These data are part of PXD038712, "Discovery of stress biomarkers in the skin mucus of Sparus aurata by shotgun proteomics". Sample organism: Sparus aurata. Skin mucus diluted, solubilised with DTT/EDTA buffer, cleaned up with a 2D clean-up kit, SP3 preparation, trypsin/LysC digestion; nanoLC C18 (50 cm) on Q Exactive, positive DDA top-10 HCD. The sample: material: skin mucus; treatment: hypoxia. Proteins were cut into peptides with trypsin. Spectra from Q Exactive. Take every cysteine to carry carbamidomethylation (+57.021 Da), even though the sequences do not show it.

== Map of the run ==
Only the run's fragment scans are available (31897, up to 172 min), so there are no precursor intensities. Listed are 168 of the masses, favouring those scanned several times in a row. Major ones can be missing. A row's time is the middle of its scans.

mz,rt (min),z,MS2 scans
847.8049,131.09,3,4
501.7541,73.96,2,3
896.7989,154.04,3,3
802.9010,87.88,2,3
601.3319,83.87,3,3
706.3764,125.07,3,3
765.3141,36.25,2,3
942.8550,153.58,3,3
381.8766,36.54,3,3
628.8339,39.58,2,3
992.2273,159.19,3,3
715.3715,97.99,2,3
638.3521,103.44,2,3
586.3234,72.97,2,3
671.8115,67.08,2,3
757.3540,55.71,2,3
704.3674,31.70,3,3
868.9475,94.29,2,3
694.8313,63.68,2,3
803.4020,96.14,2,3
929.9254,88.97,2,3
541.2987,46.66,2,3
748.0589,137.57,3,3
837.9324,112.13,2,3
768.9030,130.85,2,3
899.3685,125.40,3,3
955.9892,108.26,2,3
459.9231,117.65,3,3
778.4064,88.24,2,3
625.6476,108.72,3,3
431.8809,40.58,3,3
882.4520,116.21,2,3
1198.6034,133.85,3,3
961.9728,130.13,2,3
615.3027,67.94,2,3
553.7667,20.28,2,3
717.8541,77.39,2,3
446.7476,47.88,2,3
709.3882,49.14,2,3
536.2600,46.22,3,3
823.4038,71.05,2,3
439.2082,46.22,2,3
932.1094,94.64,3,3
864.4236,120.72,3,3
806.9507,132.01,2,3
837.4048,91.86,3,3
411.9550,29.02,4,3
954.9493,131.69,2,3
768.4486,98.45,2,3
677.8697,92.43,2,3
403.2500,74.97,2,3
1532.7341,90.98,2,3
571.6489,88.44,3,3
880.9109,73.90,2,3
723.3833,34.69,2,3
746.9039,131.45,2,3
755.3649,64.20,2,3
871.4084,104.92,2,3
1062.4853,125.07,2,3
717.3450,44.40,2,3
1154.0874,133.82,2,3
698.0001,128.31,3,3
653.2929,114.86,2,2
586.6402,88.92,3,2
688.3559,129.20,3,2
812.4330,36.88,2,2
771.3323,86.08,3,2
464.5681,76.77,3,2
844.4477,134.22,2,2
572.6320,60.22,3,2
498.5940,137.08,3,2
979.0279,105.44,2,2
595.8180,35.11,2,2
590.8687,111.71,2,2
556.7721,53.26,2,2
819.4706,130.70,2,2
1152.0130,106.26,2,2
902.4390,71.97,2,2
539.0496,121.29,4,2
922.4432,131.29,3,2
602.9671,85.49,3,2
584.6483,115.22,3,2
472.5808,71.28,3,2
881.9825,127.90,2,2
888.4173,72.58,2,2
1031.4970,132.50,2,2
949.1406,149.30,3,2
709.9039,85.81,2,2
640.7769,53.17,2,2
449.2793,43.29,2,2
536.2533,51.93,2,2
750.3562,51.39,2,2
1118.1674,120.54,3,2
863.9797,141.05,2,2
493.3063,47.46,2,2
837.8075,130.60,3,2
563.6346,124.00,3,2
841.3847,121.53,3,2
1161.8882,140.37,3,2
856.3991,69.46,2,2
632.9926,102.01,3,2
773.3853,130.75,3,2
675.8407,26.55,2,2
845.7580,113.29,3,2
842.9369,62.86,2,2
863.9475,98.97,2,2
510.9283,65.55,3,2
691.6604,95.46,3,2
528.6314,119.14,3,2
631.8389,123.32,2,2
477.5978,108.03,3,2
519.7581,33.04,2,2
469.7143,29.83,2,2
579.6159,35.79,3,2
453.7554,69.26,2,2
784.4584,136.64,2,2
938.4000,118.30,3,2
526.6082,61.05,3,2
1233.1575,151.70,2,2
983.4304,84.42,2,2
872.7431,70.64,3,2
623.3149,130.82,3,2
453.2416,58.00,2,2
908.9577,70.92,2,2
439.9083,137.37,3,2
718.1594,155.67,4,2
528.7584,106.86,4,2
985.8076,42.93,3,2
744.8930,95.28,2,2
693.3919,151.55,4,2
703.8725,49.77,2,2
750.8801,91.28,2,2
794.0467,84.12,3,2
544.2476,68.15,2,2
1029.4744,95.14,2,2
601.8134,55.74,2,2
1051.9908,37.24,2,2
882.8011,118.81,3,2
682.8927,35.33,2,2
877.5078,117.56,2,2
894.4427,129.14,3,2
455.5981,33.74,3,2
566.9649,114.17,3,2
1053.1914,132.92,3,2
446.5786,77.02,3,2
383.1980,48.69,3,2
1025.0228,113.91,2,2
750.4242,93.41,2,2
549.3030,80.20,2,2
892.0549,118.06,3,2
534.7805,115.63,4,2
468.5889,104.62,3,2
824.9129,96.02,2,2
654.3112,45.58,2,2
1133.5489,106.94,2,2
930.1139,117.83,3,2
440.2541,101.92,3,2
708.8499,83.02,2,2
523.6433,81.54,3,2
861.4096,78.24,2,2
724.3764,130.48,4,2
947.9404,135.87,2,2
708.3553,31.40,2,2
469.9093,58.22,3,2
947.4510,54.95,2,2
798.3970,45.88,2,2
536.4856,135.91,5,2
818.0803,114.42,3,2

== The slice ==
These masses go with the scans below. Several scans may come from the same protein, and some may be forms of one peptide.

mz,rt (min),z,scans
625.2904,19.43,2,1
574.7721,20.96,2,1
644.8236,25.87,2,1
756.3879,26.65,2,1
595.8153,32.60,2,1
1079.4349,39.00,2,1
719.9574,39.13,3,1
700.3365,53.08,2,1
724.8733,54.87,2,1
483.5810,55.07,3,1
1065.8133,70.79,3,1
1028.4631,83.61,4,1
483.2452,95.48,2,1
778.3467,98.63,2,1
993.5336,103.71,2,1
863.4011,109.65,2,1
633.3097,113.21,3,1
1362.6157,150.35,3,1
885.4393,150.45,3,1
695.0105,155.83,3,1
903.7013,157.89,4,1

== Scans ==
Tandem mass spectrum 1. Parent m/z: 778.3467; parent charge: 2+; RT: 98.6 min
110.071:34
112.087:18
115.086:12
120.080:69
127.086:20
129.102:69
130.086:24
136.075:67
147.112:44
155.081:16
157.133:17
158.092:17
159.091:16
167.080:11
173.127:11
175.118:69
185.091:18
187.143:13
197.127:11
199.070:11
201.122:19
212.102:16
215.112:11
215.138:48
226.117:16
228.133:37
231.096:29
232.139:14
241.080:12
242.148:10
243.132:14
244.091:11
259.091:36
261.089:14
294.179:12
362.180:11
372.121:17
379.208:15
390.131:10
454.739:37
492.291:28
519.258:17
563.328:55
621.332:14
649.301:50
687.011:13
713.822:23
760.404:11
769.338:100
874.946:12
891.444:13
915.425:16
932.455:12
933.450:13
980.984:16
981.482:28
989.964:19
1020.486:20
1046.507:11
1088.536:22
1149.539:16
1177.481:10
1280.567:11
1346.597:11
What it could be:
- EEMEEMREIFGR: 0.99
From: Plastin-3 (PLS3, A0A671X3K8)
Assignments:
110.071:34 = n/a
112.087:18 = imm. R-NH3
115.086:12 = n/a
120.080:69 = imm. F
127.086:20 = n/a
129.102:69 = n/a
130.086:24 = n/a
136.075:67 = n/a
147.112:44 = n/a
155.081:16 = n/a
157.133:17 = n/a
158.092:17 = y1-NH3
159.091:16 = n/a
167.080:11 = n/a
173.127:11 = n/a
175.118:69 = y1
185.091:18 = n/a
187.143:13 = n/a
197.127:11 = n/a
199.070:11 = n/a
201.122:19 = n/a
212.102:16 = n/a
215.112:11 = y2-NH3
215.138:48 = internal-EI-CO
226.117:16 = n/a
228.133:37 = n/a
231.096:29 = a2
232.139:14 = y2
241.080:12 = b2-H2O
242.148:10 = n/a
243.132:14 = internal-EI
244.091:11 = n/a
259.091:36 = b2
261.089:14 = internal-EM
294.179:12 = n/a
362.180:11 = y3-NH3
372.121:17 = b3-H2O
379.208:15 = y3
390.131:10 = b3
454.739:37 = y7++
492.291:28 = y4
519.258:17 = y8++
563.328:55 = n/a
621.332:14 = y5
649.301:50 = y10++
687.011:13 = n/a
713.822:23 = y11++
760.404:11 = y6-NH3
769.338:100 = precursor-H2O++
874.946:12 = n/a
891.444:13 = y7-NH3
915.425:16 = n/a
932.455:12 = n/a
933.450:13 = n/a
980.984:16 = n/a
981.482:28 = n/a
989.964:19 = n/a
1020.486:20 = y8-NH3
1046.507:11 = n/a
1088.536:22 = n/a
1149.539:16 = y9-NH3
1177.481:10 = b9
1280.567:11 = y10-NH3
1346.597:11 = n/a

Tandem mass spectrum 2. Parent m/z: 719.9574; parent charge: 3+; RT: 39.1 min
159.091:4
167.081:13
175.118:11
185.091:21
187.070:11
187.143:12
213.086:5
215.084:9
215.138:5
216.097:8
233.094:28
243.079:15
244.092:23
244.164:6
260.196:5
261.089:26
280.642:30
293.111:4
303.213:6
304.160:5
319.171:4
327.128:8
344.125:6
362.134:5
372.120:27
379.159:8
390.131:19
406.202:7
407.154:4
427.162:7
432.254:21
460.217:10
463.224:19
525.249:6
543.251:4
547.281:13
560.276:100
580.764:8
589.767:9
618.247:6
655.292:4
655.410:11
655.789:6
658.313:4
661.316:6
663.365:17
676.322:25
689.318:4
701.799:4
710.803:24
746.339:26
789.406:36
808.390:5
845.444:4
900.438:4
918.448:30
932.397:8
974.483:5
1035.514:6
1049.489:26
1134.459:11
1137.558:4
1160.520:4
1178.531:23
What it could be:
- GGEYPDNYQSDGEGEPGSGSR: 0.99
From: Y box binding protein 1 (YBX1, A0A671TKV3)
Assignments:
159.091:4 = n/a
167.081:13 = n/a
175.118:11 = y1
185.091:21 = n/a
187.070:11 = n/a
187.143:12 = n/a
213.086:5 = n/a
215.084:9 = n/a
215.138:5 = n/a
216.097:8 = a3
233.094:28 = n/a
243.079:15 = n/a
244.092:23 = b3
244.164:6 = n/a
260.196:5 = n/a
261.089:26 = n/a
280.642:30 = y6++
293.111:4 = n/a
303.213:6 = n/a
304.160:5 = n/a
319.171:4 = y3
327.128:8 = internal-PDN
344.125:6 = n/a
362.134:5 = n/a
372.120:27 = n/a
379.159:8 = a4
390.131:19 = n/a
406.202:7 = y4
407.154:4 = b4
427.162:7 = n/a
432.254:21 = n/a
460.217:10 = n/a
463.224:19 = y5
525.249:6 = n/a
543.251:4 = y6-NH3
547.281:13 = n/a
560.276:100 = y6
580.764:8 = n/a
589.767:9 = n/a
618.247:6 = internal-PDNYQ
655.292:4 = n/a
655.410:11 = n/a
655.789:6 = n/a
658.313:4 = n/a
661.316:6 = n/a
663.365:17 = n/a
676.322:25 = n/a
689.318:4 = y7
701.799:4 = n/a
710.803:24 = n/a
746.339:26 = y8
789.406:36 = n/a
808.390:5 = n/a
845.444:4 = n/a
900.438:4 = n/a
918.448:30 = n/a
932.397:8 = y10
974.483:5 = n/a
1035.514:6 = n/a
1049.489:26 = n/a
1134.459:11 = y12
1137.558:4 = n/a
1160.520:4 = n/a
1178.531:23 = n/a
Probable co-eluting peptide: EMEMELEDERK [z=2] - b2 261.089, y2 303.213, b3 390.131, y3 432.254, y4 547.281, y5 676.322, y6 789.406, y7 918.448, y8 1049.489, y9 1178.531

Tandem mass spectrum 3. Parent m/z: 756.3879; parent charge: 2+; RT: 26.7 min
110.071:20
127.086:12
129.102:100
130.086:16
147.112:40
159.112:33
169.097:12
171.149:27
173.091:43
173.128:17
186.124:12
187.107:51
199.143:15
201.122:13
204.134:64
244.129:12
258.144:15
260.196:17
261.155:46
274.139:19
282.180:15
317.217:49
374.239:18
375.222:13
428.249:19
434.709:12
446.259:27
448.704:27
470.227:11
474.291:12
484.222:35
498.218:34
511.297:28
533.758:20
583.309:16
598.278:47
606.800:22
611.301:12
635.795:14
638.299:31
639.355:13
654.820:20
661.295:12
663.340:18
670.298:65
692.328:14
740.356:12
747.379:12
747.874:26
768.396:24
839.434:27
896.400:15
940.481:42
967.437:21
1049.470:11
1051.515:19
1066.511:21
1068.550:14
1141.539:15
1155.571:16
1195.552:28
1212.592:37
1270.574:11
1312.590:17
What it could be:
- KLENCNHAVELGK: 0.99
From: Plastin-3 (PLS3, A0A671X3K8)
Assignments:
110.071:20 = imm. H
127.086:12 = n/a
129.102:100 = y1-H2O
130.086:16 = y1-NH3
147.112:40 = y1
159.112:33 = n/a
169.097:12 = n/a
171.149:27 = n/a
173.091:43 = n/a
173.128:17 = n/a
186.124:12 = y2-H2O
187.107:51 = y2-NH3
199.143:15 = n/a
201.122:13 = n/a
204.134:64 = y2
244.129:12 = n/a
258.144:15 = n/a
260.196:17 = n/a
261.155:46 = n/a
274.139:19 = n/a
282.180:15 = n/a
317.217:49 = y3
374.239:18 = n/a
375.222:13 = n/a
428.249:19 = y4-H2O
434.709:12 = n/a
446.259:27 = y4
448.704:27 = b7++
470.227:11 = n/a
474.291:12 = n/a
484.222:35 = b8++
498.218:34 = n/a
511.297:28 = n/a
533.758:20 = b9++
583.309:16 = n/a
598.278:47 = b10++
606.800:22 = n/a
611.301:12 = n/a
635.795:14 = y11++
638.299:31 = n/a
639.355:13 = n/a
654.820:20 = b11++
661.295:12 = n/a
663.340:18 = n/a
670.298:65 = n/a
692.328:14 = n/a
740.356:12 = n/a
747.379:12 = precursor-H2O++
747.874:26 = precursor-NH3++
768.396:24 = n/a
839.434:27 = n/a
896.400:15 = b7
940.481:42 = n/a
967.437:21 = b8
1049.470:11 = b9-NH3
1051.515:19 = n/a
1066.511:21 = b9
1068.550:14 = n/a
1141.539:15 = y10
1155.571:16 = n/a
1195.552:28 = b10
1212.592:37 = n/a
1270.574:11 = y11
1312.590:17 = n/a
Probable co-eluting peptide: VSLGSQTAEQHINK [z=2] - y2 261.155, y3 374.239, y4 511.297, y5 639.355, y6 768.396, y7 839.434, y8 940.481, y10 1155.571, y11 1212.592

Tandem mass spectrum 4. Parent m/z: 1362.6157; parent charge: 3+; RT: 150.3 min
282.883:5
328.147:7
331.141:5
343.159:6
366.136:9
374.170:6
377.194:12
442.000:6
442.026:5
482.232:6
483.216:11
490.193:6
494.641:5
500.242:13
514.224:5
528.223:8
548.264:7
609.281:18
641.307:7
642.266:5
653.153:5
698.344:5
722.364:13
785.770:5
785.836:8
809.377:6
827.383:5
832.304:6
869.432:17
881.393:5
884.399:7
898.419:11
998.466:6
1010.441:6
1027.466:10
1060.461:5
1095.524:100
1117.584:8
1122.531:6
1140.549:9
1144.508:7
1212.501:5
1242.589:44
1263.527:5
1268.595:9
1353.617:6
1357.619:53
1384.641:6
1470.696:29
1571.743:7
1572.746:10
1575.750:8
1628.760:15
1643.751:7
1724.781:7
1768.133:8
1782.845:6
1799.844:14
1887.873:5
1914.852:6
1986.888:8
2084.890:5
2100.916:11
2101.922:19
What it could be:
- SLGQNPTEAELQDM[+15.9949]INEVDADGNGTIDFPEFLTMMAR: 0.99
From: Calmodulin (calm1b, A0A671VIV4)
Assignments:
282.883:5 = n/a
328.147:7 = internal-PTE
331.141:5 = n/a
343.159:6 = internal-NEV
366.136:9 = n/a
374.170:6 = internal-FPE
377.194:12 = y3
442.000:6 = n/a
442.026:5 = n/a
482.232:6 = b5-H2O
483.216:11 = b5-NH3
490.193:6 = internal-DM[+15.9949]IN
494.641:5 = n/a
500.242:13 = b5
514.224:5 = n/a
528.223:8 = internal-PTEAE
548.264:7 = y9++
609.281:18 = y5
641.307:7 = internal-PTEAEL
642.266:5 = n/a
653.153:5 = n/a
698.344:5 = b7
722.364:13 = y6
785.770:5 = n/a
785.836:8 = n/a
809.377:6 = b8-H2O
827.383:5 = b8
832.304:6 = n/a
869.432:17 = y7
881.393:5 = b9-NH3
884.399:7 = n/a
898.419:11 = b9
998.466:6 = y8
1010.441:6 = b10-NH3
1027.466:10 = b10
1060.461:5 = n/a
1095.524:100 = y9
1117.584:8 = n/a
1122.531:6 = b11-H2O
1140.549:9 = b11
1144.508:7 = n/a
1212.501:5 = n/a
1242.589:44 = y10
1263.527:5 = n/a
1268.595:9 = b12
1353.617:6 = n/a
1357.619:53 = y11
1384.641:6 = n/a
1470.696:29 = y12
1571.743:7 = y13
1572.746:10 = y13 iso1
1575.750:8 = n/a
1628.760:15 = y14
1643.751:7 = b15
1724.781:7 = y15-H2O
1768.133:8 = n/a
1782.845:6 = n/a
1799.844:14 = y16
1887.873:5 = n/a
1914.852:6 = y17
1986.888:8 = n/a
2084.890:5 = n/a
2100.916:11 = b19
2101.922:19 = b19 iso1

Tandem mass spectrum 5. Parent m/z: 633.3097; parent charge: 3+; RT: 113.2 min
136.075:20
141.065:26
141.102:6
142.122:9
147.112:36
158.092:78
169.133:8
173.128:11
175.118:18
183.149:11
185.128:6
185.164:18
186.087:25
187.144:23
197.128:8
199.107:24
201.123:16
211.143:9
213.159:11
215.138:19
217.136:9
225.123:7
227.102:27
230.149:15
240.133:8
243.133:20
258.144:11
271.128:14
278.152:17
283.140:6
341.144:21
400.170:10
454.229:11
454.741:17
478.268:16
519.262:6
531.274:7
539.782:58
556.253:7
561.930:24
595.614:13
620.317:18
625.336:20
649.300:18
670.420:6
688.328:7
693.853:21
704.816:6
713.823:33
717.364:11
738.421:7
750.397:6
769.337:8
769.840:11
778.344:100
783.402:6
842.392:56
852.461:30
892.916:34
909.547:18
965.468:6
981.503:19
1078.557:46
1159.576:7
Relative to scan 1, the neutral mass is about 342.23 Da heavier. Recurring here: scan 1's y1, y7++, y8++, y10++ and y11++.
What it could be:
- ITKEEMEEMREIFGR: 0.99
From: Plastin-3 (PLS3, A0A671X3K8)
Assignments:
136.075:20 = n/a
141.065:26 = n/a
141.102:6 = n/a
142.122:9 = n/a
147.112:36 = n/a
158.092:78 = y1-NH3
169.133:8 = n/a
173.128:11 = n/a
175.118:18 = y1
183.149:11 = n/a
185.128:6 = n/a
185.164:18 = n/a
186.087:25 = n/a
187.144:23 = a2
197.128:8 = b2-H2O
199.107:24 = n/a
201.123:16 = n/a
211.143:9 = n/a
213.159:11 = n/a
215.138:19 = b2
217.136:9 = n/a
225.123:7 = n/a
227.102:27 = n/a
230.149:15 = n/a
240.133:8 = n/a
243.133:20 = n/a
258.144:11 = n/a
271.128:14 = n/a
278.152:17 = n/a
283.140:6 = n/a
341.144:21 = n/a
400.170:10 = n/a
454.229:11 = n/a
454.741:17 = y7++
478.268:16 = n/a
519.262:6 = y8++
531.274:7 = n/a
539.782:58 = n/a
556.253:7 = n/a
561.930:24 = y13+++
595.614:13 = y14+++
620.317:18 = n/a
625.336:20 = n/a
649.300:18 = y10++
670.420:6 = n/a
688.328:7 = n/a
693.853:21 = n/a
704.816:6 = y11-H2O++
713.823:33 = y11++
717.364:11 = n/a
738.421:7 = n/a
750.397:6 = n/a
769.337:8 = y12-H2O++
769.840:11 = y12-H2O++ iso1
778.344:100 = y12++
783.402:6 = n/a
842.392:56 = y13++
852.461:30 = n/a
892.916:34 = y14++
909.547:18 = n/a
965.468:6 = n/a
981.503:19 = n/a
1078.557:46 = n/a
1159.576:7 = n/a

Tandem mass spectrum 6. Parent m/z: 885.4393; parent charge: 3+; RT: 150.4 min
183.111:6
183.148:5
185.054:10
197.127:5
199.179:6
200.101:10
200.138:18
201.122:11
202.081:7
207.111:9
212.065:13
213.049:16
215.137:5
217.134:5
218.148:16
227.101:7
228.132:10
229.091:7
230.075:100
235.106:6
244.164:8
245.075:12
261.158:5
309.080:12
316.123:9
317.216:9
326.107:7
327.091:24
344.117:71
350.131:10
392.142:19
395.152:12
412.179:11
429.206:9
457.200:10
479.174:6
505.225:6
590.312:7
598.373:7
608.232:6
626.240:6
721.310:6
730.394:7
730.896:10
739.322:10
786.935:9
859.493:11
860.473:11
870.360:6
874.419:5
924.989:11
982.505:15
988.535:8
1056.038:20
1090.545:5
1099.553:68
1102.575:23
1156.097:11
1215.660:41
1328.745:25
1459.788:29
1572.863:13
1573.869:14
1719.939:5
What it could be:
- DNNISFDEFLMILNELRGSEVAK: 0.99
From: Plastin-3 (PLS3, A0A671X3K8)
Assignments:
183.111:6 = n/a
183.148:5 = n/a
185.054:10 = n/a
197.127:5 = n/a
199.179:6 = n/a
200.101:10 = n/a
200.138:18 = y2-H2O
201.122:11 = y2-NH3
202.081:7 = a2
207.111:9 = internal-SF-CO
212.065:13 = b2-H2O
213.049:16 = b2-NH3
215.137:5 = n/a
217.134:5 = n/a
218.148:16 = y2
227.101:7 = n/a
228.132:10 = internal-NI
229.091:7 = internal-NN
230.075:100 = b2
235.106:6 = internal-SF
244.164:8 = n/a
245.075:12 = internal-DE
261.158:5 = internal-FL
309.080:12 = n/a
316.123:9 = a3
317.216:9 = y3
326.107:7 = b3-H2O
327.091:24 = b3-NH3
344.117:71 = b3
350.131:10 = internal-SFD
392.142:19 = internal-FDE
395.152:12 = n/a
412.179:11 = n/a
429.206:9 = a4
457.200:10 = b4
479.174:6 = internal-SFDE
505.225:6 = internal-DEFL
590.312:7 = y6
598.373:7 = n/a
608.232:6 = n/a
626.240:6 = n/a
721.310:6 = n/a
730.394:7 = y13++
730.896:10 = y13++ iso1
739.322:10 = n/a
786.935:9 = y14++
859.493:11 = y8
860.473:11 = y15++
870.360:6 = n/a
874.419:5 = n/a
924.989:11 = y16++
982.505:15 = y17++
988.535:8 = y9
1056.038:20 = y18++
1090.545:5 = y19-H2O++
1099.553:68 = y19++
1102.575:23 = y10
1156.097:11 = y20++
1215.660:41 = y11
1328.745:25 = y12
1459.788:29 = y13
1572.863:13 = y14
1573.869:14 = y14 iso1
1719.939:5 = y15

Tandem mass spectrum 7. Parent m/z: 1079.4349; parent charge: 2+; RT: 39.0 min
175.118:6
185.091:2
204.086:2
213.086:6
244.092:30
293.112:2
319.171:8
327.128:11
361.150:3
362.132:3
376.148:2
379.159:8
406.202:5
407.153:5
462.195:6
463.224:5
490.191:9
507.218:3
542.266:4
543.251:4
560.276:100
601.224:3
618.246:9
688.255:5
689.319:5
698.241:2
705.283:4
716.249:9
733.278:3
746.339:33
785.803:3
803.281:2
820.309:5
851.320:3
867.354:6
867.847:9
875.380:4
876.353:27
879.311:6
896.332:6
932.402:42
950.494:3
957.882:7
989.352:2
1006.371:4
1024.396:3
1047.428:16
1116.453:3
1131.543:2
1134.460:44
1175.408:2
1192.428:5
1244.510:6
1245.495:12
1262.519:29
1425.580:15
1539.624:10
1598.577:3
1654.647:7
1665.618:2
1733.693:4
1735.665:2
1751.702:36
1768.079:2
Same neutral mass as scan 2, at another charge and at about the same time. Recurring here: that scan's y3, y4, y5, y6, y7, y8, y10 and y12.
What it could be:
- GGEYPDNYQSDGEGEPGSGSR: 0.99
From: Y box binding protein 1 (YBX1, A0A671TKV3)
Assignments:
175.118:6 = y1
185.091:2 = internal-PD-CO
204.086:2 = n/a
213.086:6 = internal-PD
244.092:30 = b3
293.112:2 = internal-EY
319.171:8 = y3
327.128:11 = internal-PDN
361.150:3 = n/a
362.132:3 = n/a
376.148:2 = internal-YPD
379.159:8 = a4
406.202:5 = y4
407.153:5 = b4
462.195:6 = n/a
463.224:5 = y5
490.191:9 = internal-YPDN
507.218:3 = n/a
542.266:4 = y6-H2O
543.251:4 = y6-NH3
560.276:100 = y6
601.224:3 = b6-H2O
618.246:9 = internal-PDNYQ
688.255:5 = n/a
689.319:5 = y7
698.241:2 = n/a
705.283:4 = a7
716.249:9 = b7-NH3
733.278:3 = b7
746.339:33 = y8
785.803:3 = n/a
803.281:2 = n/a
820.309:5 = n/a
851.320:3 = n/a
867.354:6 = y17-H2O++
867.847:9 = y17-NH3++
875.380:4 = y9
876.353:27 = y17++
879.311:6 = b8-NH3
896.332:6 = b8
932.402:42 = y10
950.494:3 = n/a
957.882:7 = y18++
989.352:2 = n/a
1006.371:4 = n/a
1024.396:3 = b9
1047.428:16 = y11
1116.453:3 = y12-H2O
1131.543:2 = n/a
1134.460:44 = y12
1175.408:2 = n/a
1192.428:5 = n/a
1244.510:6 = y13-H2O
1245.495:12 = y13-NH3
1262.519:29 = y13
1425.580:15 = y14
1539.624:10 = y15
1598.577:3 = b15
1654.647:7 = y16
1665.618:2 = n/a
1733.693:4 = y17-H2O
1735.665:2 = n/a
1751.702:36 = y17
1768.079:2 = n/a

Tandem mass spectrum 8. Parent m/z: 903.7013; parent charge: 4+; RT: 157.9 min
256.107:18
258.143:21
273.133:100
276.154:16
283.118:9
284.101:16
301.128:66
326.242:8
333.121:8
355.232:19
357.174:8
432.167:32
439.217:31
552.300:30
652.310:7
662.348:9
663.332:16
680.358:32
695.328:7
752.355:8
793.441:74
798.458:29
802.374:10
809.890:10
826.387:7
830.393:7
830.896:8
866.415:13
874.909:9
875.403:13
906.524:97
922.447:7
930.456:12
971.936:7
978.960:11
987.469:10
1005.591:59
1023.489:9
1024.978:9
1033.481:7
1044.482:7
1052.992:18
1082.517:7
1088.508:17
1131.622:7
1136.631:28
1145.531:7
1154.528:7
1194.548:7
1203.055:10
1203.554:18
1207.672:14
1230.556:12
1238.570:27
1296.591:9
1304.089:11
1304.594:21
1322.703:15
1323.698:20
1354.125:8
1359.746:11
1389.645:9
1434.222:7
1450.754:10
What it could be:
- NWMNSLGVNPHVNHLYGDLQDAMVILQLYEK: 0.90
From: Plastin-3 (PLS3, A0A671X3K8)
Assignments:
256.107:18 = n/a
258.143:21 = y2-H2O
273.133:100 = a2
276.154:16 = y2
283.118:9 = b2-H2O
284.101:16 = b2-NH3
301.128:66 = b2
326.242:8 = internal-VIL
333.121:8 = internal-MNS
355.232:19 = internal-ILQ
357.174:8 = internal-DLQ
432.167:32 = b3
439.217:31 = y3
552.300:30 = y4
652.310:7 = n/a
662.348:9 = y5-H2O
663.332:16 = y5-NH3
680.358:32 = y5
695.328:7 = n/a
752.355:8 = n/a
793.441:74 = y6
798.458:29 = n/a
802.374:10 = b21+++
809.890:10 = n/a
826.387:7 = n/a
830.393:7 = n/a
830.896:8 = n/a
866.415:13 = n/a
874.909:9 = n/a
875.403:13 = n/a
906.524:97 = y7
922.447:7 = n/a
930.456:12 = n/a
971.936:7 = n/a
978.960:11 = n/a
987.469:10 = n/a
1005.591:59 = y8
1023.489:9 = n/a
1024.978:9 = n/a
1033.481:7 = n/a
1044.482:7 = n/a
1052.992:18 = n/a
1082.517:7 = n/a
1088.508:17 = n/a
1131.622:7 = n/a
1136.631:28 = y9
1145.531:7 = b20++
1154.528:7 = n/a
1194.548:7 = b21-NH3++
1203.055:10 = b21++
1203.554:18 = b21++ iso1
1207.672:14 = y10
1230.556:12 = n/a
1238.570:27 = b22++
1296.591:9 = n/a
1304.089:11 = b23++
1304.594:21 = b23++ iso1
1322.703:15 = y11
1323.698:20 = y11 iso1
1354.125:8 = n/a
1359.746:11 = n/a
1389.645:9 = n/a
1434.222:7 = n/a
1450.754:10 = y12

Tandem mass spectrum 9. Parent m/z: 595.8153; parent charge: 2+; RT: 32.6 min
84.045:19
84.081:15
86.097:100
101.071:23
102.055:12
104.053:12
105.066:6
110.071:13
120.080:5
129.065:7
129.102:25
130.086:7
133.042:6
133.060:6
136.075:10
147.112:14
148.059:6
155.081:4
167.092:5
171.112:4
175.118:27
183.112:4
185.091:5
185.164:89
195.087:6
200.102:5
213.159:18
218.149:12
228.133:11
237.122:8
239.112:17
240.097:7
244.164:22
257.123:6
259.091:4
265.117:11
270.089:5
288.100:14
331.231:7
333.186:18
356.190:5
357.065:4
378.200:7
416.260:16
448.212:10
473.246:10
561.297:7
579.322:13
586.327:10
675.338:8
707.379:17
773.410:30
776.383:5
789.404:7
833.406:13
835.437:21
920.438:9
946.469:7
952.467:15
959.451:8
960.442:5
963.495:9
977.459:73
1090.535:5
What it could be:
- AGVQQQYGAIR: 0.98
From: Si:dkey-29p10.4 (si:dkey-29p10.4, A0A671X430)
Assignments:
84.045:19 = imm. Q-NH3
84.081:15 = n/a
86.097:100 = imm. L/I
101.071:23 = a2
102.055:12 = n/a
104.053:12 = n/a
105.066:6 = n/a
110.071:13 = n/a
120.080:5 = n/a
129.065:7 = b2
129.102:25 = n/a
130.086:7 = n/a
133.042:6 = n/a
133.060:6 = n/a
136.075:10 = imm. Y
147.112:14 = n/a
148.059:6 = n/a
155.081:4 = n/a
167.092:5 = n/a
171.112:4 = n/a
175.118:27 = y1
183.112:4 = n/a
185.091:5 = n/a
185.164:89 = n/a
195.087:6 = n/a
200.102:5 = n/a
213.159:18 = n/a
218.149:12 = n/a
228.133:11 = b3
237.122:8 = n/a
239.112:17 = n/a
240.097:7 = n/a
244.164:22 = n/a
257.123:6 = n/a
259.091:4 = n/a
265.117:11 = n/a
270.089:5 = n/a
288.100:14 = n/a
331.231:7 = n/a
333.186:18 = n/a
356.190:5 = b4
357.065:4 = n/a
378.200:7 = n/a
416.260:16 = y4
448.212:10 = n/a
473.246:10 = n/a
561.297:7 = n/a
579.322:13 = y5
586.327:10 = n/a
675.338:8 = n/a
707.379:17 = y6
773.410:30 = n/a
776.383:5 = n/a
789.404:7 = n/a
833.406:13 = n/a
835.437:21 = y7
920.438:9 = n/a
946.469:7 = y8-NH3
952.467:15 = n/a
959.451:8 = n/a
960.442:5 = n/a
963.495:9 = y8
977.459:73 = n/a
1090.535:5 = n/a
Probable co-eluting peptide: VIGSGTNLDSAR [z=2] - b2 213.159, y3 333.186, y4 448.212, y5 561.297, y6 675.338, y7 776.383, y8 833.406, y9 920.438, y10 977.459

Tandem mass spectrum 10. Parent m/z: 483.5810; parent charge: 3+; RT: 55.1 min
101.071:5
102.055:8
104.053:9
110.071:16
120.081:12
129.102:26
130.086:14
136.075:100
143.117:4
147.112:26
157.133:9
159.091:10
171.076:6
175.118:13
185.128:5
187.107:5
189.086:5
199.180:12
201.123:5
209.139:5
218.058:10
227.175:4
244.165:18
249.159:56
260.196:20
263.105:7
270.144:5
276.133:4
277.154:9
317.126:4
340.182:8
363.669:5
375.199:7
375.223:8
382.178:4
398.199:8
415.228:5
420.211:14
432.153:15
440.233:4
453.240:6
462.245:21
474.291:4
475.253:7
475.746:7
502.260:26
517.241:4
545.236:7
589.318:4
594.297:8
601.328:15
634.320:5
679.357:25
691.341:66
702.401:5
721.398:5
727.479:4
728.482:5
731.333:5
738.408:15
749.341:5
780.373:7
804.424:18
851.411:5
What it could be:
- QFVTSADVVSGNPK: 0.90
From: Plastin-3 (PLS3, A0A671X3K8)
Assignments:
101.071:5 = a1
102.055:8 = n/a
104.053:9 = n/a
110.071:16 = n/a
120.081:12 = imm. F
129.102:26 = y1-H2O
130.086:14 = y1-NH3
136.075:100 = n/a
143.117:4 = n/a
147.112:26 = y1
157.133:9 = n/a
159.091:10 = n/a
171.076:6 = n/a
175.118:13 = n/a
185.128:5 = n/a
187.107:5 = n/a
189.086:5 = n/a
199.180:12 = n/a
201.123:5 = n/a
209.139:5 = n/a
218.058:10 = n/a
227.175:4 = n/a
244.165:18 = y2
249.159:56 = n/a
260.196:20 = n/a
263.105:7 = n/a
270.144:5 = n/a
276.133:4 = b2
277.154:9 = n/a
317.126:4 = n/a
340.182:8 = n/a
363.669:5 = n/a
375.199:7 = b3
375.223:8 = n/a
382.178:4 = n/a
398.199:8 = y4-NH3
415.228:5 = y4
420.211:14 = n/a
432.153:15 = n/a
440.233:4 = n/a
453.240:6 = n/a
462.245:21 = n/a
474.291:4 = n/a
475.253:7 = n/a
475.746:7 = n/a
502.260:26 = y5
517.241:4 = n/a
545.236:7 = n/a
589.318:4 = n/a
594.297:8 = n/a
601.328:15 = y6
634.320:5 = b6
679.357:25 = n/a
691.341:66 = n/a
702.401:5 = n/a
721.398:5 = n/a
727.479:4 = n/a
728.482:5 = n/a
731.333:5 = b7-H2O
738.408:15 = n/a
749.341:5 = b7
780.373:7 = n/a
804.424:18 = n/a
851.411:5 = n/a

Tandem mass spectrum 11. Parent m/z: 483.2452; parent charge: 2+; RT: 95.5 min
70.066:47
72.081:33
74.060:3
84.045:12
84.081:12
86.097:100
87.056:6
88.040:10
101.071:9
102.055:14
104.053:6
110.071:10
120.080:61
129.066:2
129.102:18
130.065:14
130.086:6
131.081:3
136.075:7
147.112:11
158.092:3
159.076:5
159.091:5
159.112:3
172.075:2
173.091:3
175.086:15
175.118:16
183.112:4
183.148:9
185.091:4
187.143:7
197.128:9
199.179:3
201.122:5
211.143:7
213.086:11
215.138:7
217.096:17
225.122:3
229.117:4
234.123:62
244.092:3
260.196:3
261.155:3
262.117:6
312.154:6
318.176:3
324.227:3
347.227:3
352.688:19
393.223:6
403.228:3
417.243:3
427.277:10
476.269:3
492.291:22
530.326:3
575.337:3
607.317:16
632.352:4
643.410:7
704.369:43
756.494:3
What it could be:
- NFPDVFAR: 0.99
From: Density-regulated protein (DENR, A0A671UNI0)
Assignments:
70.066:47 = imm. P
72.081:33 = imm. V
74.060:3 = n/a
84.045:12 = n/a
84.081:12 = n/a
86.097:100 = n/a
87.056:6 = a1
88.040:10 = imm. D
101.071:9 = n/a
102.055:14 = n/a
104.053:6 = n/a
110.071:10 = n/a
120.080:61 = imm. F
129.066:2 = n/a
129.102:18 = n/a
130.065:14 = n/a
130.086:6 = n/a
131.081:3 = n/a
136.075:7 = n/a
147.112:11 = n/a
158.092:3 = y1-NH3
159.076:5 = n/a
159.091:5 = n/a
159.112:3 = n/a
172.075:2 = n/a
173.091:3 = n/a
175.086:15 = n/a
175.118:16 = y1
183.112:4 = n/a
183.148:9 = n/a
185.091:4 = internal-PD-CO
187.143:7 = n/a
197.128:9 = n/a
199.179:3 = n/a
201.122:5 = n/a
211.143:7 = n/a
213.086:11 = internal-PD
215.138:7 = n/a
217.096:17 = n/a
225.122:3 = n/a
229.117:4 = n/a
234.123:62 = a2
244.092:3 = n/a
260.196:3 = n/a
261.155:3 = n/a
262.117:6 = b2
312.154:6 = internal-PDV
318.176:3 = n/a
324.227:3 = n/a
347.227:3 = n/a
352.688:19 = y6++
393.223:6 = y3
403.228:3 = n/a
417.243:3 = n/a
427.277:10 = n/a
476.269:3 = n/a
492.291:22 = y4
530.326:3 = n/a
575.337:3 = n/a
607.317:16 = y5
632.352:4 = n/a
643.410:7 = n/a
704.369:43 = y6
756.494:3 = n/a

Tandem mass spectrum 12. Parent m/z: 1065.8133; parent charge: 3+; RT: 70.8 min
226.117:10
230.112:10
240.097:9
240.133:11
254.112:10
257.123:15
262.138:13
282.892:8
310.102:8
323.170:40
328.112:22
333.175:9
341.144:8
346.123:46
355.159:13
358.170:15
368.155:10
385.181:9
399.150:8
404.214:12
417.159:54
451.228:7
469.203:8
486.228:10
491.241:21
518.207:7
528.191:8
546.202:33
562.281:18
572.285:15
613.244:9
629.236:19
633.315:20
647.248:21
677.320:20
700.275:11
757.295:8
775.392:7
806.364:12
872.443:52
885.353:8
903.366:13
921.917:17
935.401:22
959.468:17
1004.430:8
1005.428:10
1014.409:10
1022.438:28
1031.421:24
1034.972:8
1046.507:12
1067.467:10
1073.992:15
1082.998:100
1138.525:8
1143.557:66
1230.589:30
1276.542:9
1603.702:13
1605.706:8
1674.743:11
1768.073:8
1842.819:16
What it could be:
- [+42.0106]-SSEAETQQQPPQPAADEESPSSPAAAASAADK: 0.99
From: Y box binding protein 1 (YBX1, A0A671TKV3)
Assignments:
226.117:10 = internal-QP
230.112:10 = internal-TQ
240.097:9 = n/a
240.133:11 = internal-PAA
254.112:10 = n/a
257.123:15 = internal-QQ
262.138:13 = y2
282.892:8 = n/a
310.102:8 = n/a
323.170:40 = internal-QPP
328.112:22 = b3-H2O
333.175:9 = y3
341.144:8 = n/a
346.123:46 = b3
355.159:13 = internal-PAAD
358.170:15 = internal-TQQ
368.155:10 = n/a
385.181:9 = internal-QQQ
399.150:8 = b4-H2O
404.214:12 = y4
417.159:54 = b4
451.228:7 = internal-QQPP
469.203:8 = n/a
486.228:10 = internal-TQQQ
491.241:21 = y5
518.207:7 = a5
528.191:8 = b5-H2O
546.202:33 = b5
562.281:18 = y6
572.285:15 = y13++
613.244:9 = internal-PAADEE
629.236:19 = b6-H2O
633.315:20 = y7
647.248:21 = b6
677.320:20 = n/a
700.275:11 = n/a
757.295:8 = b7-H2O
775.392:7 = y9
806.364:12 = n/a
872.443:52 = y10
885.353:8 = b8-H2O
903.366:13 = b8
921.917:17 = y20++
935.401:22 = n/a
959.468:17 = y11
1004.430:8 = n/a
1005.428:10 = n/a
1014.409:10 = n/a
1022.438:28 = n/a
1031.421:24 = b9
1034.972:8 = n/a
1046.507:12 = y12
1067.467:10 = n/a
1073.992:15 = y23-H2O++
1082.998:100 = y23++
1138.525:8 = n/a
1143.557:66 = y13
1230.589:30 = y14
1276.542:9 = n/a
1603.702:13 = y17
1605.706:8 = n/a
1674.743:11 = y18
1768.073:8 = n/a
1842.819:16 = y20

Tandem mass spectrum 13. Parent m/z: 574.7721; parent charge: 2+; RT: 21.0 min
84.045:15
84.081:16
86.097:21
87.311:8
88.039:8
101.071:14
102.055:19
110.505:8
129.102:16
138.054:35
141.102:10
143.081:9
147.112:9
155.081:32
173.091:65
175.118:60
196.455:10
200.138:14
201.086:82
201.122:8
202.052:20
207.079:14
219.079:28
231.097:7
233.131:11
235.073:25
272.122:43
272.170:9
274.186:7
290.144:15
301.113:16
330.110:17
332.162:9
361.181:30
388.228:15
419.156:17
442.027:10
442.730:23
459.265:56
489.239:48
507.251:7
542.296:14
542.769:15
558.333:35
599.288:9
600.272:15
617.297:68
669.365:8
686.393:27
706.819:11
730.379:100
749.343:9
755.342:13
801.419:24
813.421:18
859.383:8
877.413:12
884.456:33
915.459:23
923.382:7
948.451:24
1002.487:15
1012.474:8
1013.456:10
What it could be:
- AEAM[+15.9949]LQQADR: 0.99
From: Plastin-3 (PLS3, A0A671X3K8)
Assignments:
84.045:15 = imm. E-H2O
84.081:16 = n/a
86.097:21 = imm. L/I
87.311:8 = n/a
88.039:8 = imm. D
101.071:14 = imm. Q
102.055:19 = imm. E
110.505:8 = n/a
129.102:16 = n/a
138.054:35 = n/a
141.102:10 = n/a
143.081:9 = n/a
147.112:9 = n/a
155.081:32 = n/a
173.091:65 = a2
175.118:60 = y1
196.455:10 = n/a
200.138:14 = n/a
201.086:82 = b2
201.122:8 = n/a
202.052:20 = n/a
207.079:14 = n/a
219.079:28 = internal-AM[+15.9949]
231.097:7 = n/a
233.131:11 = n/a
235.073:25 = n/a
272.122:43 = b3
272.170:9 = n/a
274.186:7 = n/a
290.144:15 = y2
301.113:16 = n/a
330.110:17 = n/a
332.162:9 = internal-AM[+15.9949]L
361.181:30 = y3
388.228:15 = n/a
419.156:17 = b4
442.027:10 = n/a
442.730:23 = n/a
459.265:56 = n/a
489.239:48 = y4
507.251:7 = n/a
542.296:14 = n/a
542.769:15 = precursor-CH4SO++
558.333:35 = n/a
599.288:9 = y5-H2O
600.272:15 = y5-NH3
617.297:68 = y5
669.365:8 = n/a
686.393:27 = n/a
706.819:11 = n/a
730.379:100 = y6
749.343:9 = n/a
755.342:13 = n/a
801.419:24 = n/a
813.421:18 = y7-CH4SO
859.383:8 = n/a
877.413:12 = y7
884.456:33 = y8-CH4SO
915.459:23 = n/a
923.382:7 = n/a
948.451:24 = y8
1002.487:15 = n/a
1012.474:8 = n/a
1013.456:10 = n/a
Probable co-eluting peptide: M[+15.9949]SNDQVANVR [z=2] - b2 235.073, y2 274.186, y3 388.228, y4 459.265, y5 558.333, y6 686.393, y7 801.419, y8 915.459, y9 1002.487

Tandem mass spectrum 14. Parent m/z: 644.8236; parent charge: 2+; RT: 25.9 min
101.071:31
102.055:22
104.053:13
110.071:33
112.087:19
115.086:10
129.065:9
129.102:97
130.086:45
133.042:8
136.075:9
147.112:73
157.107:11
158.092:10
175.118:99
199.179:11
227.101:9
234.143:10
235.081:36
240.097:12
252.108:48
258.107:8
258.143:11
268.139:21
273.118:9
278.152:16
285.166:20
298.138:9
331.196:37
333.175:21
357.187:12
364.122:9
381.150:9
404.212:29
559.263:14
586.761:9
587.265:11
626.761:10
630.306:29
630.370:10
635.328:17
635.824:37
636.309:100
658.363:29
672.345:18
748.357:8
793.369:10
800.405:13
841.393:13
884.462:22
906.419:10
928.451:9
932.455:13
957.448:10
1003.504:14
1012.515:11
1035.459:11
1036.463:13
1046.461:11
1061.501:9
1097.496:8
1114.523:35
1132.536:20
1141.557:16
What it could be:
- RAEAMLQQADR: 0.99
From: Plastin-3 (PLS3, A0A671X3K8)
Assignments:
101.071:31 = imm. Q
102.055:22 = imm. E
104.053:13 = imm. M
110.071:33 = n/a
112.087:19 = imm. R-NH3
115.086:10 = n/a
129.065:9 = n/a
129.102:97 = n/a
130.086:45 = n/a
133.042:8 = n/a
136.075:9 = n/a
147.112:73 = n/a
157.107:11 = y1-H2O
158.092:10 = y1-NH3
175.118:99 = y1
199.179:11 = n/a
227.101:9 = n/a
234.143:10 = n/a
235.081:36 = n/a
240.097:12 = n/a
252.108:48 = n/a
258.107:8 = n/a
258.143:11 = n/a
268.139:21 = n/a
273.118:9 = y2-NH3
278.152:16 = n/a
285.166:20 = n/a
298.138:9 = n/a
331.196:37 = n/a
333.175:21 = n/a
357.187:12 = b3
364.122:9 = n/a
381.150:9 = n/a
404.212:29 = n/a
559.263:14 = b5
586.761:9 = n/a
587.265:11 = n/a
626.761:10 = n/a
630.306:29 = n/a
630.370:10 = n/a
635.328:17 = n/a
635.824:37 = precursor-H2O++
636.309:100 = precursor-NH3++
658.363:29 = n/a
672.345:18 = b6
748.357:8 = n/a
793.369:10 = n/a
800.405:13 = b7
841.393:13 = n/a
884.462:22 = n/a
906.419:10 = n/a
928.451:9 = n/a
932.455:13 = y8
957.448:10 = n/a
1003.504:14 = n/a
1012.515:11 = n/a
1035.459:11 = n/a
1036.463:13 = n/a
1046.461:11 = n/a
1061.501:9 = y9
1097.496:8 = b10-NH3
1114.523:35 = b10
1132.536:20 = y10
1141.557:16 = n/a

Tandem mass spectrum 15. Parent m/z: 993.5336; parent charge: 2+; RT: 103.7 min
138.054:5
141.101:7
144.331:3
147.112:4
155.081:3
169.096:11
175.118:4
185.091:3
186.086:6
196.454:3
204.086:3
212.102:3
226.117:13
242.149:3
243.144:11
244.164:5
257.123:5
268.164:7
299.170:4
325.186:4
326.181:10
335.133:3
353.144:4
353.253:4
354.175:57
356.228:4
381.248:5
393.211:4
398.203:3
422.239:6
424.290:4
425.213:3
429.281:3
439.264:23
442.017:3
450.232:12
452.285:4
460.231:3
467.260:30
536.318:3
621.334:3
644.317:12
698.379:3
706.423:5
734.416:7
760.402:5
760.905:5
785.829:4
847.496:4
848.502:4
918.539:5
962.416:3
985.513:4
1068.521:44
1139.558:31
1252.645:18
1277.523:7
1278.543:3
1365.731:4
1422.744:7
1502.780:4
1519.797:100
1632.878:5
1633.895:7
What it could be:
- PAGQLPGLLAPAQQPSGPMR: 0.99
From: RNA helicase (ddx61, A0A671WIK5)
Assignments:
138.054:5 = n/a
141.101:7 = a2
144.331:3 = n/a
147.112:4 = n/a
155.081:3 = internal-PG
169.096:11 = b2
175.118:4 = y1
185.091:3 = internal-PS
186.086:6 = internal-GQ
196.454:3 = n/a
204.086:3 = n/a
212.102:3 = n/a
226.117:13 = b3
242.149:3 = internal-QL
243.144:11 = n/a
244.164:5 = n/a
257.123:5 = internal-QQ
268.164:7 = internal-LPG
299.170:4 = internal-GQL
325.186:4 = n/a
326.181:10 = a4
335.133:3 = n/a
353.144:4 = n/a
353.253:4 = n/a
354.175:57 = b4
356.228:4 = n/a
381.248:5 = internal-LPGL
393.211:4 = n/a
398.203:3 = n/a
422.239:6 = n/a
424.290:4 = n/a
425.213:3 = internal-PAQQ
429.281:3 = n/a
439.264:23 = a5
442.017:3 = n/a
450.232:12 = b5-NH3
452.285:4 = internal-PGLLA
460.231:3 = y4
467.260:30 = b5
536.318:3 = n/a
621.334:3 = b7
644.317:12 = y6
698.379:3 = n/a
706.423:5 = a8
734.416:7 = b8
760.402:5 = y15++
760.905:5 = y15++ iso1
785.829:4 = n/a
847.496:4 = b9
848.502:4 = b9 iso1
918.539:5 = b10
962.416:3 = n/a
985.513:4 = n/a
1068.521:44 = y10
1139.558:31 = y11
1252.645:18 = y12
1277.523:7 = n/a
1278.543:3 = n/a
1365.731:4 = y13
1422.744:7 = y14
1502.780:4 = y15-NH3
1519.797:100 = y15
1632.878:5 = y16
1633.895:7 = y16 iso1

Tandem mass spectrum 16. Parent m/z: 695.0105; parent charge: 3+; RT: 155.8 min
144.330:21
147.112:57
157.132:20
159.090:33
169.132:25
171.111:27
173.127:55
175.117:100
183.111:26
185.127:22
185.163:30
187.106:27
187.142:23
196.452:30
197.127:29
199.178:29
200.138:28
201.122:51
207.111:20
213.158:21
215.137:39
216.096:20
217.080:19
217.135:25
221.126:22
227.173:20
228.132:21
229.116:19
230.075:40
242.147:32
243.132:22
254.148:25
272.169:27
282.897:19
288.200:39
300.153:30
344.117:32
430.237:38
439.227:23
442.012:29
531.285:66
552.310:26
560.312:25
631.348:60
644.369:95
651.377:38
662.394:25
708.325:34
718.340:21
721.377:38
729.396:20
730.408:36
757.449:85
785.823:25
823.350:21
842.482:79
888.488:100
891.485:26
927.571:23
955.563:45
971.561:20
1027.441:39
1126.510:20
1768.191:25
Relative to scan 6, this peptide measures about 571.29 Da lighter. Shared peaks include that scan's b2 and b3. Shifted by that mass: that scan's y8 to 288.200 (y2 here), y10 to 531.285 (y4 here), y11 to 644.369 (y5 here), y12 to 757.449 (y6 here), y13 to 888.488 (y7 here).
What it could be:
- DNNISFDEFLMILNELR: 0.99
From: Plastin-3 (PLS3, A0A671X3K8)
Assignments:
144.330:21 = n/a
147.112:57 = n/a
157.132:20 = n/a
159.090:33 = n/a
169.132:25 = n/a
171.111:27 = n/a
173.127:55 = n/a
175.117:100 = y1
183.111:26 = n/a
185.127:22 = n/a
185.163:30 = n/a
187.106:27 = n/a
187.142:23 = n/a
196.452:30 = n/a
197.127:29 = n/a
199.178:29 = n/a
200.138:28 = n/a
201.122:51 = n/a
207.111:20 = n/a
213.158:21 = n/a
215.137:39 = n/a
216.096:20 = n/a
217.080:19 = n/a
217.135:25 = n/a
221.126:22 = n/a
227.173:20 = n/a
228.132:21 = n/a
229.116:19 = n/a
230.075:40 = b2
242.147:32 = n/a
243.132:22 = n/a
254.148:25 = n/a
272.169:27 = n/a
282.897:19 = n/a
288.200:39 = y2
300.153:30 = n/a
344.117:32 = b3
430.237:38 = n/a
439.227:23 = n/a
442.012:29 = n/a
531.285:66 = y4
552.310:26 = n/a
560.312:25 = n/a
631.348:60 = n/a
644.369:95 = y5
651.377:38 = n/a
662.394:25 = n/a
708.325:34 = n/a
718.340:21 = n/a
721.377:38 = n/a
729.396:20 = n/a
730.408:36 = n/a
757.449:85 = y6
785.823:25 = n/a
823.350:21 = n/a
842.482:79 = n/a
888.488:100 = y7
891.485:26 = n/a
927.571:23 = n/a
955.563:45 = n/a
971.561:20 = n/a
1027.441:39 = n/a
1126.510:20 = n/a
1768.191:25 = n/a

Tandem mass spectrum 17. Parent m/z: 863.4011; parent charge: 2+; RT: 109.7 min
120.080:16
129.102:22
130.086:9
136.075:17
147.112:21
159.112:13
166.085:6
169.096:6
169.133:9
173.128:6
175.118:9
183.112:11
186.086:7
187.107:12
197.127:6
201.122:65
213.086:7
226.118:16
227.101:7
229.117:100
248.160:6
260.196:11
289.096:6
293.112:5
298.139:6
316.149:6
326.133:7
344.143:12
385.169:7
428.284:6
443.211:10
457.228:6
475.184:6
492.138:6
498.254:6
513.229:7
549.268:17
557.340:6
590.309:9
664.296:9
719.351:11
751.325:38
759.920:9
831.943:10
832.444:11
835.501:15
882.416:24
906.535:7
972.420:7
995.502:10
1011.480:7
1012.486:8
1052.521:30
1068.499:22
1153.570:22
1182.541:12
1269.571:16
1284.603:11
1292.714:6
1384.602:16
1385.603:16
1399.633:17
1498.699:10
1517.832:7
What it could be:
- IDIDSNGFISDCELK: 0.99
From: Plastin-3 (PLS3, A0A671X3K8)
Assignments:
120.080:16 = imm. F
129.102:22 = y1-H2O
130.086:9 = y1-NH3
136.075:17 = n/a
147.112:21 = y1
159.112:13 = n/a
166.085:6 = n/a
169.096:6 = n/a
169.133:9 = n/a
173.128:6 = n/a
175.118:9 = n/a
183.112:11 = n/a
186.086:7 = n/a
187.107:12 = n/a
197.127:6 = n/a
201.122:65 = a2
213.086:7 = n/a
226.118:16 = n/a
227.101:7 = n/a
229.117:100 = b2
248.160:6 = n/a
260.196:11 = y2
289.096:6 = n/a
293.112:5 = n/a
298.139:6 = internal-IDS-H2O
316.149:6 = internal-IDS
326.133:7 = n/a
344.143:12 = internal-DID
385.169:7 = n/a
428.284:6 = n/a
443.211:10 = n/a
457.228:6 = b4
475.184:6 = n/a
492.138:6 = internal-SDCE
498.254:6 = n/a
513.229:7 = n/a
549.268:17 = y4
557.340:6 = n/a
590.309:9 = n/a
664.296:9 = y5
719.351:11 = n/a
751.325:38 = y6
759.920:9 = n/a
831.943:10 = n/a
832.444:11 = n/a
835.501:15 = n/a
882.416:24 = n/a
906.535:7 = n/a
972.420:7 = n/a
995.502:10 = n/a
1011.480:7 = y8
1012.486:8 = y8 iso1
1052.521:30 = n/a
1068.499:22 = y9
1153.570:22 = n/a
1182.541:12 = y10
1269.571:16 = y11
1284.603:11 = n/a
1292.714:6 = n/a
1384.602:16 = y12
1385.603:16 = y12 iso1
1399.633:17 = n/a
1498.699:10 = n/a
1517.832:7 = n/a

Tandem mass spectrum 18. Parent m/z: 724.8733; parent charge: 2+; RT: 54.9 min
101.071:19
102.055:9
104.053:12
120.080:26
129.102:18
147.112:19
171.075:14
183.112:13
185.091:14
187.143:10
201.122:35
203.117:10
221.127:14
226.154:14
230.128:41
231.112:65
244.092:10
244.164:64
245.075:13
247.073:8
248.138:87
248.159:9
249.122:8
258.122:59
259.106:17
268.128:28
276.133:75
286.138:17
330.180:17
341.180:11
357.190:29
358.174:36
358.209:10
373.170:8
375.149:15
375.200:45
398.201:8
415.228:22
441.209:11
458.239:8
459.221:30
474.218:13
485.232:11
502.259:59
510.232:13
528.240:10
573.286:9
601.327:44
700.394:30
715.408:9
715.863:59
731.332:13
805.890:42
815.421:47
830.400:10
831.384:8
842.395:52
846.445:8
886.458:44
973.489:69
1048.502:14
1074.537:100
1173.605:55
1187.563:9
Same neutral mass as scan 10, at another charge and at about the same time. Recurring here: that scan's b2, b3, y1, y2, y4, y5 and y6.
What it could be:
- QFVTSADVVSGNPK: 0.99
From: Plastin-3 (PLS3, A0A671X3K8)
Assignments:
101.071:19 = a1
102.055:9 = n/a
104.053:12 = n/a
120.080:26 = imm. F
129.102:18 = y1-H2O
147.112:19 = y1
171.075:14 = n/a
183.112:13 = internal-VT-H2O
185.091:14 = n/a
187.143:10 = n/a
201.122:35 = internal-VT
203.117:10 = n/a
221.127:14 = n/a
226.154:14 = y2-H2O
230.128:41 = n/a
231.112:65 = n/a
244.092:10 = n/a
244.164:64 = y2
245.075:13 = n/a
247.073:8 = n/a
248.138:87 = a2
248.159:9 = n/a
249.122:8 = n/a
258.122:59 = b2-H2O
259.106:17 = b2-NH3
268.128:28 = n/a
276.133:75 = b2
286.138:17 = internal-ADV
330.180:17 = n/a
341.180:11 = y3-NH3
357.190:29 = b3-H2O
358.174:36 = b3-NH3
358.209:10 = y3
373.170:8 = internal-SADV
375.149:15 = internal-TSAD
375.200:45 = b3
398.201:8 = y4-NH3
415.228:22 = y4
441.209:11 = n/a
458.239:8 = b4-H2O
459.221:30 = b4-NH3
474.218:13 = n/a
485.232:11 = y5-NH3
502.259:59 = y5
510.232:13 = n/a
528.240:10 = n/a
573.286:9 = n/a
601.327:44 = y6
700.394:30 = y7
715.408:9 = n/a
715.863:59 = precursor-H2O++
731.332:13 = b7-H2O
805.890:42 = n/a
815.421:47 = y8
830.400:10 = b8-H2O
831.384:8 = b8-NH3
842.395:52 = n/a
846.445:8 = n/a
886.458:44 = y9
973.489:69 = y10
1048.502:14 = n/a
1074.537:100 = y11
1173.605:55 = y12
1187.563:9 = b12-H2O

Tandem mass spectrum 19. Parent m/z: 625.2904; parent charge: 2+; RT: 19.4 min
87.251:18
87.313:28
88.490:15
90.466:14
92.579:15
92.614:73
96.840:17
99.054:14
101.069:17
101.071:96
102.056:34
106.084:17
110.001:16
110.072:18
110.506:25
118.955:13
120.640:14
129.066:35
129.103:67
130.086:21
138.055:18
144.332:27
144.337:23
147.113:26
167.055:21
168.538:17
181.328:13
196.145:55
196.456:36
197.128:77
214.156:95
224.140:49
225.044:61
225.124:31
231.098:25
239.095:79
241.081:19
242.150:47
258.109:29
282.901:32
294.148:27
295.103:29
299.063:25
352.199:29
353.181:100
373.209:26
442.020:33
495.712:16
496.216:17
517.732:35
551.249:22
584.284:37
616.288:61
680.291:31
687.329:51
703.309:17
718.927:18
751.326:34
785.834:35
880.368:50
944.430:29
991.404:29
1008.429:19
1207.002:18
What it could be:
- QLQEAEEQM[+15.9949]K: 0.99
From: Si:dkey-29p10.4 (si:dkey-29p10.4, A0A671X430)
Assignments:
87.251:18 = n/a
87.313:28 = n/a
88.490:15 = n/a
90.466:14 = n/a
92.579:15 = n/a
92.614:73 = n/a
96.840:17 = n/a
99.054:14 = n/a
101.069:17 = n/a
101.071:96 = a1
102.056:34 = imm. E
106.084:17 = n/a
110.001:16 = n/a
110.072:18 = n/a
110.506:25 = n/a
118.955:13 = n/a
120.640:14 = n/a
129.066:35 = n/a
129.103:67 = y1-H2O
130.086:21 = y1-NH3
138.055:18 = n/a
144.332:27 = n/a
144.337:23 = n/a
147.113:26 = y1
167.055:21 = n/a
168.538:17 = n/a
181.328:13 = n/a
196.145:55 = n/a
196.456:36 = n/a
197.128:77 = n/a
214.156:95 = a2
224.140:49 = b2-H2O
225.044:61 = n/a
225.124:31 = b2-NH3
231.098:25 = n/a
239.095:79 = n/a
241.081:19 = n/a
242.150:47 = b2
258.109:29 = n/a
282.901:32 = n/a
294.148:27 = y2
295.103:29 = n/a
299.063:25 = n/a
352.199:29 = b3-H2O
353.181:100 = b3-NH3
373.209:26 = n/a
442.020:33 = n/a
495.712:16 = y8-H2O++
496.216:17 = y8-H2O++ iso1
517.732:35 = n/a
551.249:22 = y4
584.284:37 = n/a
616.288:61 = precursor-H2O++
680.291:31 = y5
687.329:51 = y6-CH4SO
703.309:17 = n/a
718.927:18 = n/a
751.326:34 = y6
785.834:35 = n/a
880.368:50 = y7
944.430:29 = y8-CH4SO
991.404:29 = y8-NH3
1008.429:19 = y8
1207.002:18 = n/a

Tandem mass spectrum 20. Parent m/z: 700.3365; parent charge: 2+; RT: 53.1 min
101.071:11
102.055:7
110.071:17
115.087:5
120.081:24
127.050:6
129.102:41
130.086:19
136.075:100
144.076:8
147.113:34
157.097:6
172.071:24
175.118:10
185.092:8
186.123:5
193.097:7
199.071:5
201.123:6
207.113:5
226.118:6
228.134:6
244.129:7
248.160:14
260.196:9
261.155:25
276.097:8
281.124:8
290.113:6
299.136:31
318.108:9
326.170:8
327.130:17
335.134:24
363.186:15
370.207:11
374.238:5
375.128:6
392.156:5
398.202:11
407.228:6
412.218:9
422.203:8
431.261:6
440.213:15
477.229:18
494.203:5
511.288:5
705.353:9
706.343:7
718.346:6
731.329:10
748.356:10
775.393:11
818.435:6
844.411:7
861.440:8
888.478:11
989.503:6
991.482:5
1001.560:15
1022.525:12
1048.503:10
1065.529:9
What it could be:
- NGYGFINR[+0.9840]NDTK: 0.85
- NGYGFINRN[+0.9840]DTK: 0.05
The doubt is over which residue is modified.
From: Y box binding protein 1 (YBX1, A0A671TKV3)
Assignments under the best match:
101.071:11 = n/a
102.055:7 = n/a
110.071:17 = n/a
115.087:5 = n/a
120.081:24 = imm. F
127.050:6 = n/a
129.102:41 = y1-H2O
130.086:19 = y1-NH3
136.075:100 = imm. Y
144.076:8 = a2
147.113:34 = y1
157.097:6 = n/a
172.071:24 = b2
175.118:10 = n/a
185.092:8 = n/a
186.123:5 = n/a
193.097:7 = n/a
199.071:5 = n/a
201.123:6 = n/a
207.113:5 = n/a
226.118:6 = n/a
228.134:6 = internal-IN
244.129:7 = n/a
248.160:14 = y2
260.196:9 = n/a
261.155:25 = n/a
276.097:8 = n/a
281.124:8 = n/a
290.113:6 = n/a
299.136:31 = n/a
318.108:9 = b3-NH3
326.170:8 = n/a
327.130:17 = n/a
335.134:24 = b3
363.186:15 = y3
370.207:11 = n/a
374.238:5 = n/a
375.128:6 = b4-NH3
392.156:5 = b4
398.202:11 = n/a
407.228:6 = n/a
412.218:9 = n/a
422.203:8 = n/a
431.261:6 = n/a
440.213:15 = n/a
477.229:18 = y4
494.203:5 = n/a
511.288:5 = n/a
705.353:9 = n/a
706.343:7 = n/a
718.346:6 = n/a
731.329:10 = y6-NH3
748.356:10 = y6
775.393:11 = n/a
818.435:6 = n/a
844.411:7 = y7-NH3
861.440:8 = y7
888.478:11 = n/a
989.503:6 = n/a
991.482:5 = y8-NH3
1001.560:15 = n/a
1022.525:12 = n/a
1048.503:10 = y9-NH3
1065.529:9 = y9

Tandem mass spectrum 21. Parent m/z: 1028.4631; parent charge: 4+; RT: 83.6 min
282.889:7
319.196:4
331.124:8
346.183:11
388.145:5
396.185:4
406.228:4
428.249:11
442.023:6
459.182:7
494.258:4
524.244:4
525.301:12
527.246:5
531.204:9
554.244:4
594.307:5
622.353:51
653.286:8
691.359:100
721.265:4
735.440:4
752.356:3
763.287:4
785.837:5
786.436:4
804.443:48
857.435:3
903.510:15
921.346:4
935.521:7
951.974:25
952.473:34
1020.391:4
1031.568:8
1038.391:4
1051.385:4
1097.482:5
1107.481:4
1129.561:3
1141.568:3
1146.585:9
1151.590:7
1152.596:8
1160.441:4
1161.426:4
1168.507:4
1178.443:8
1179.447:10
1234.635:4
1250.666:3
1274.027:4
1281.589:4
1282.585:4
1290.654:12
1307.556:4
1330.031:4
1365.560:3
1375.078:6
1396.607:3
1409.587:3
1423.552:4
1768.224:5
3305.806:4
What it could be: no confident match

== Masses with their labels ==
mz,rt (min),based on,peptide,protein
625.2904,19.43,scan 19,QLQEAEEQM[+15.9949]K,si:dkey-29p10.4
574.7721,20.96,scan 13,AEAM[+15.9949]LQQADR,PLS3
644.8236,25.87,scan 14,RAEAMLQQADR,PLS3
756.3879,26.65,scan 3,KLENCNHAVELGK,PLS3
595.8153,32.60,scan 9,AGVQQQYGAIR,si:dkey-29p10.4
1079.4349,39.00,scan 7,GGEYPDNYQSDGEGEPGSGSR,YBX1
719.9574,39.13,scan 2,GGEYPDNYQSDGEGEPGSGSR,YBX1
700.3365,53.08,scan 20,NGYGFINR[+0.9840]NDTK (site uncertain),YBX1
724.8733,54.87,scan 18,QFVTSADVVSGNPK,PLS3
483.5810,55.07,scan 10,QFVTSADVVSGNPK,PLS3
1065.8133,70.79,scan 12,[+42.0106]-SSEAETQQQPPQPAADEESPSSPAAAASAADK,YBX1
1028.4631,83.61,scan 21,not assigned,-
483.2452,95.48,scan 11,NFPDVFAR,DENR
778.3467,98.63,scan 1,EEMEEMREIFGR,PLS3
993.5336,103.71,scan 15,PAGQLPGLLAPAQQPSGPMR,ddx61
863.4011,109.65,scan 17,IDIDSNGFISDCELK,PLS3
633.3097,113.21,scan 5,ITKEEMEEMREIFGR,PLS3
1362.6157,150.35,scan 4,SLGQNPTEAELQDM[+15.9949]INEVDADGNGTIDFPEFLTMMAR,calm1b
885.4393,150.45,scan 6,DNNISFDEFLMILNELRGSEVAK,PLS3
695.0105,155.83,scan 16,DNNISFDEFLMILNELR,PLS3
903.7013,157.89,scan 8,NWMNSLGVNPHVNHLYGDLQDAMVILQLYEK,PLS3

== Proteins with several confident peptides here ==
- Scans 1, 3, 5, 6, 8, 10, 13, 14, 16, 17 and 18: 10 peptides of Plastin-3 (PLS3, A0A671X3K8). These scans cover residues 9-38, 65-87, 332-342, 347-360, 401-431 and 455-467 of its 627 residues.
- Scans 2, 7, 12 and 20: 3 peptides of Y box binding protein 1 (YBX1, A0A671TKV3). These scans cover residues 2-33, 51-62 and 138-158 of its 300 residues.
- Scans 9 and 19: 2 peptides of Si:dkey-29p10.4 (si:dkey-29p10.4, A0A671X430). These scans cover residues 409-418 and 440-450 of its 755 residues.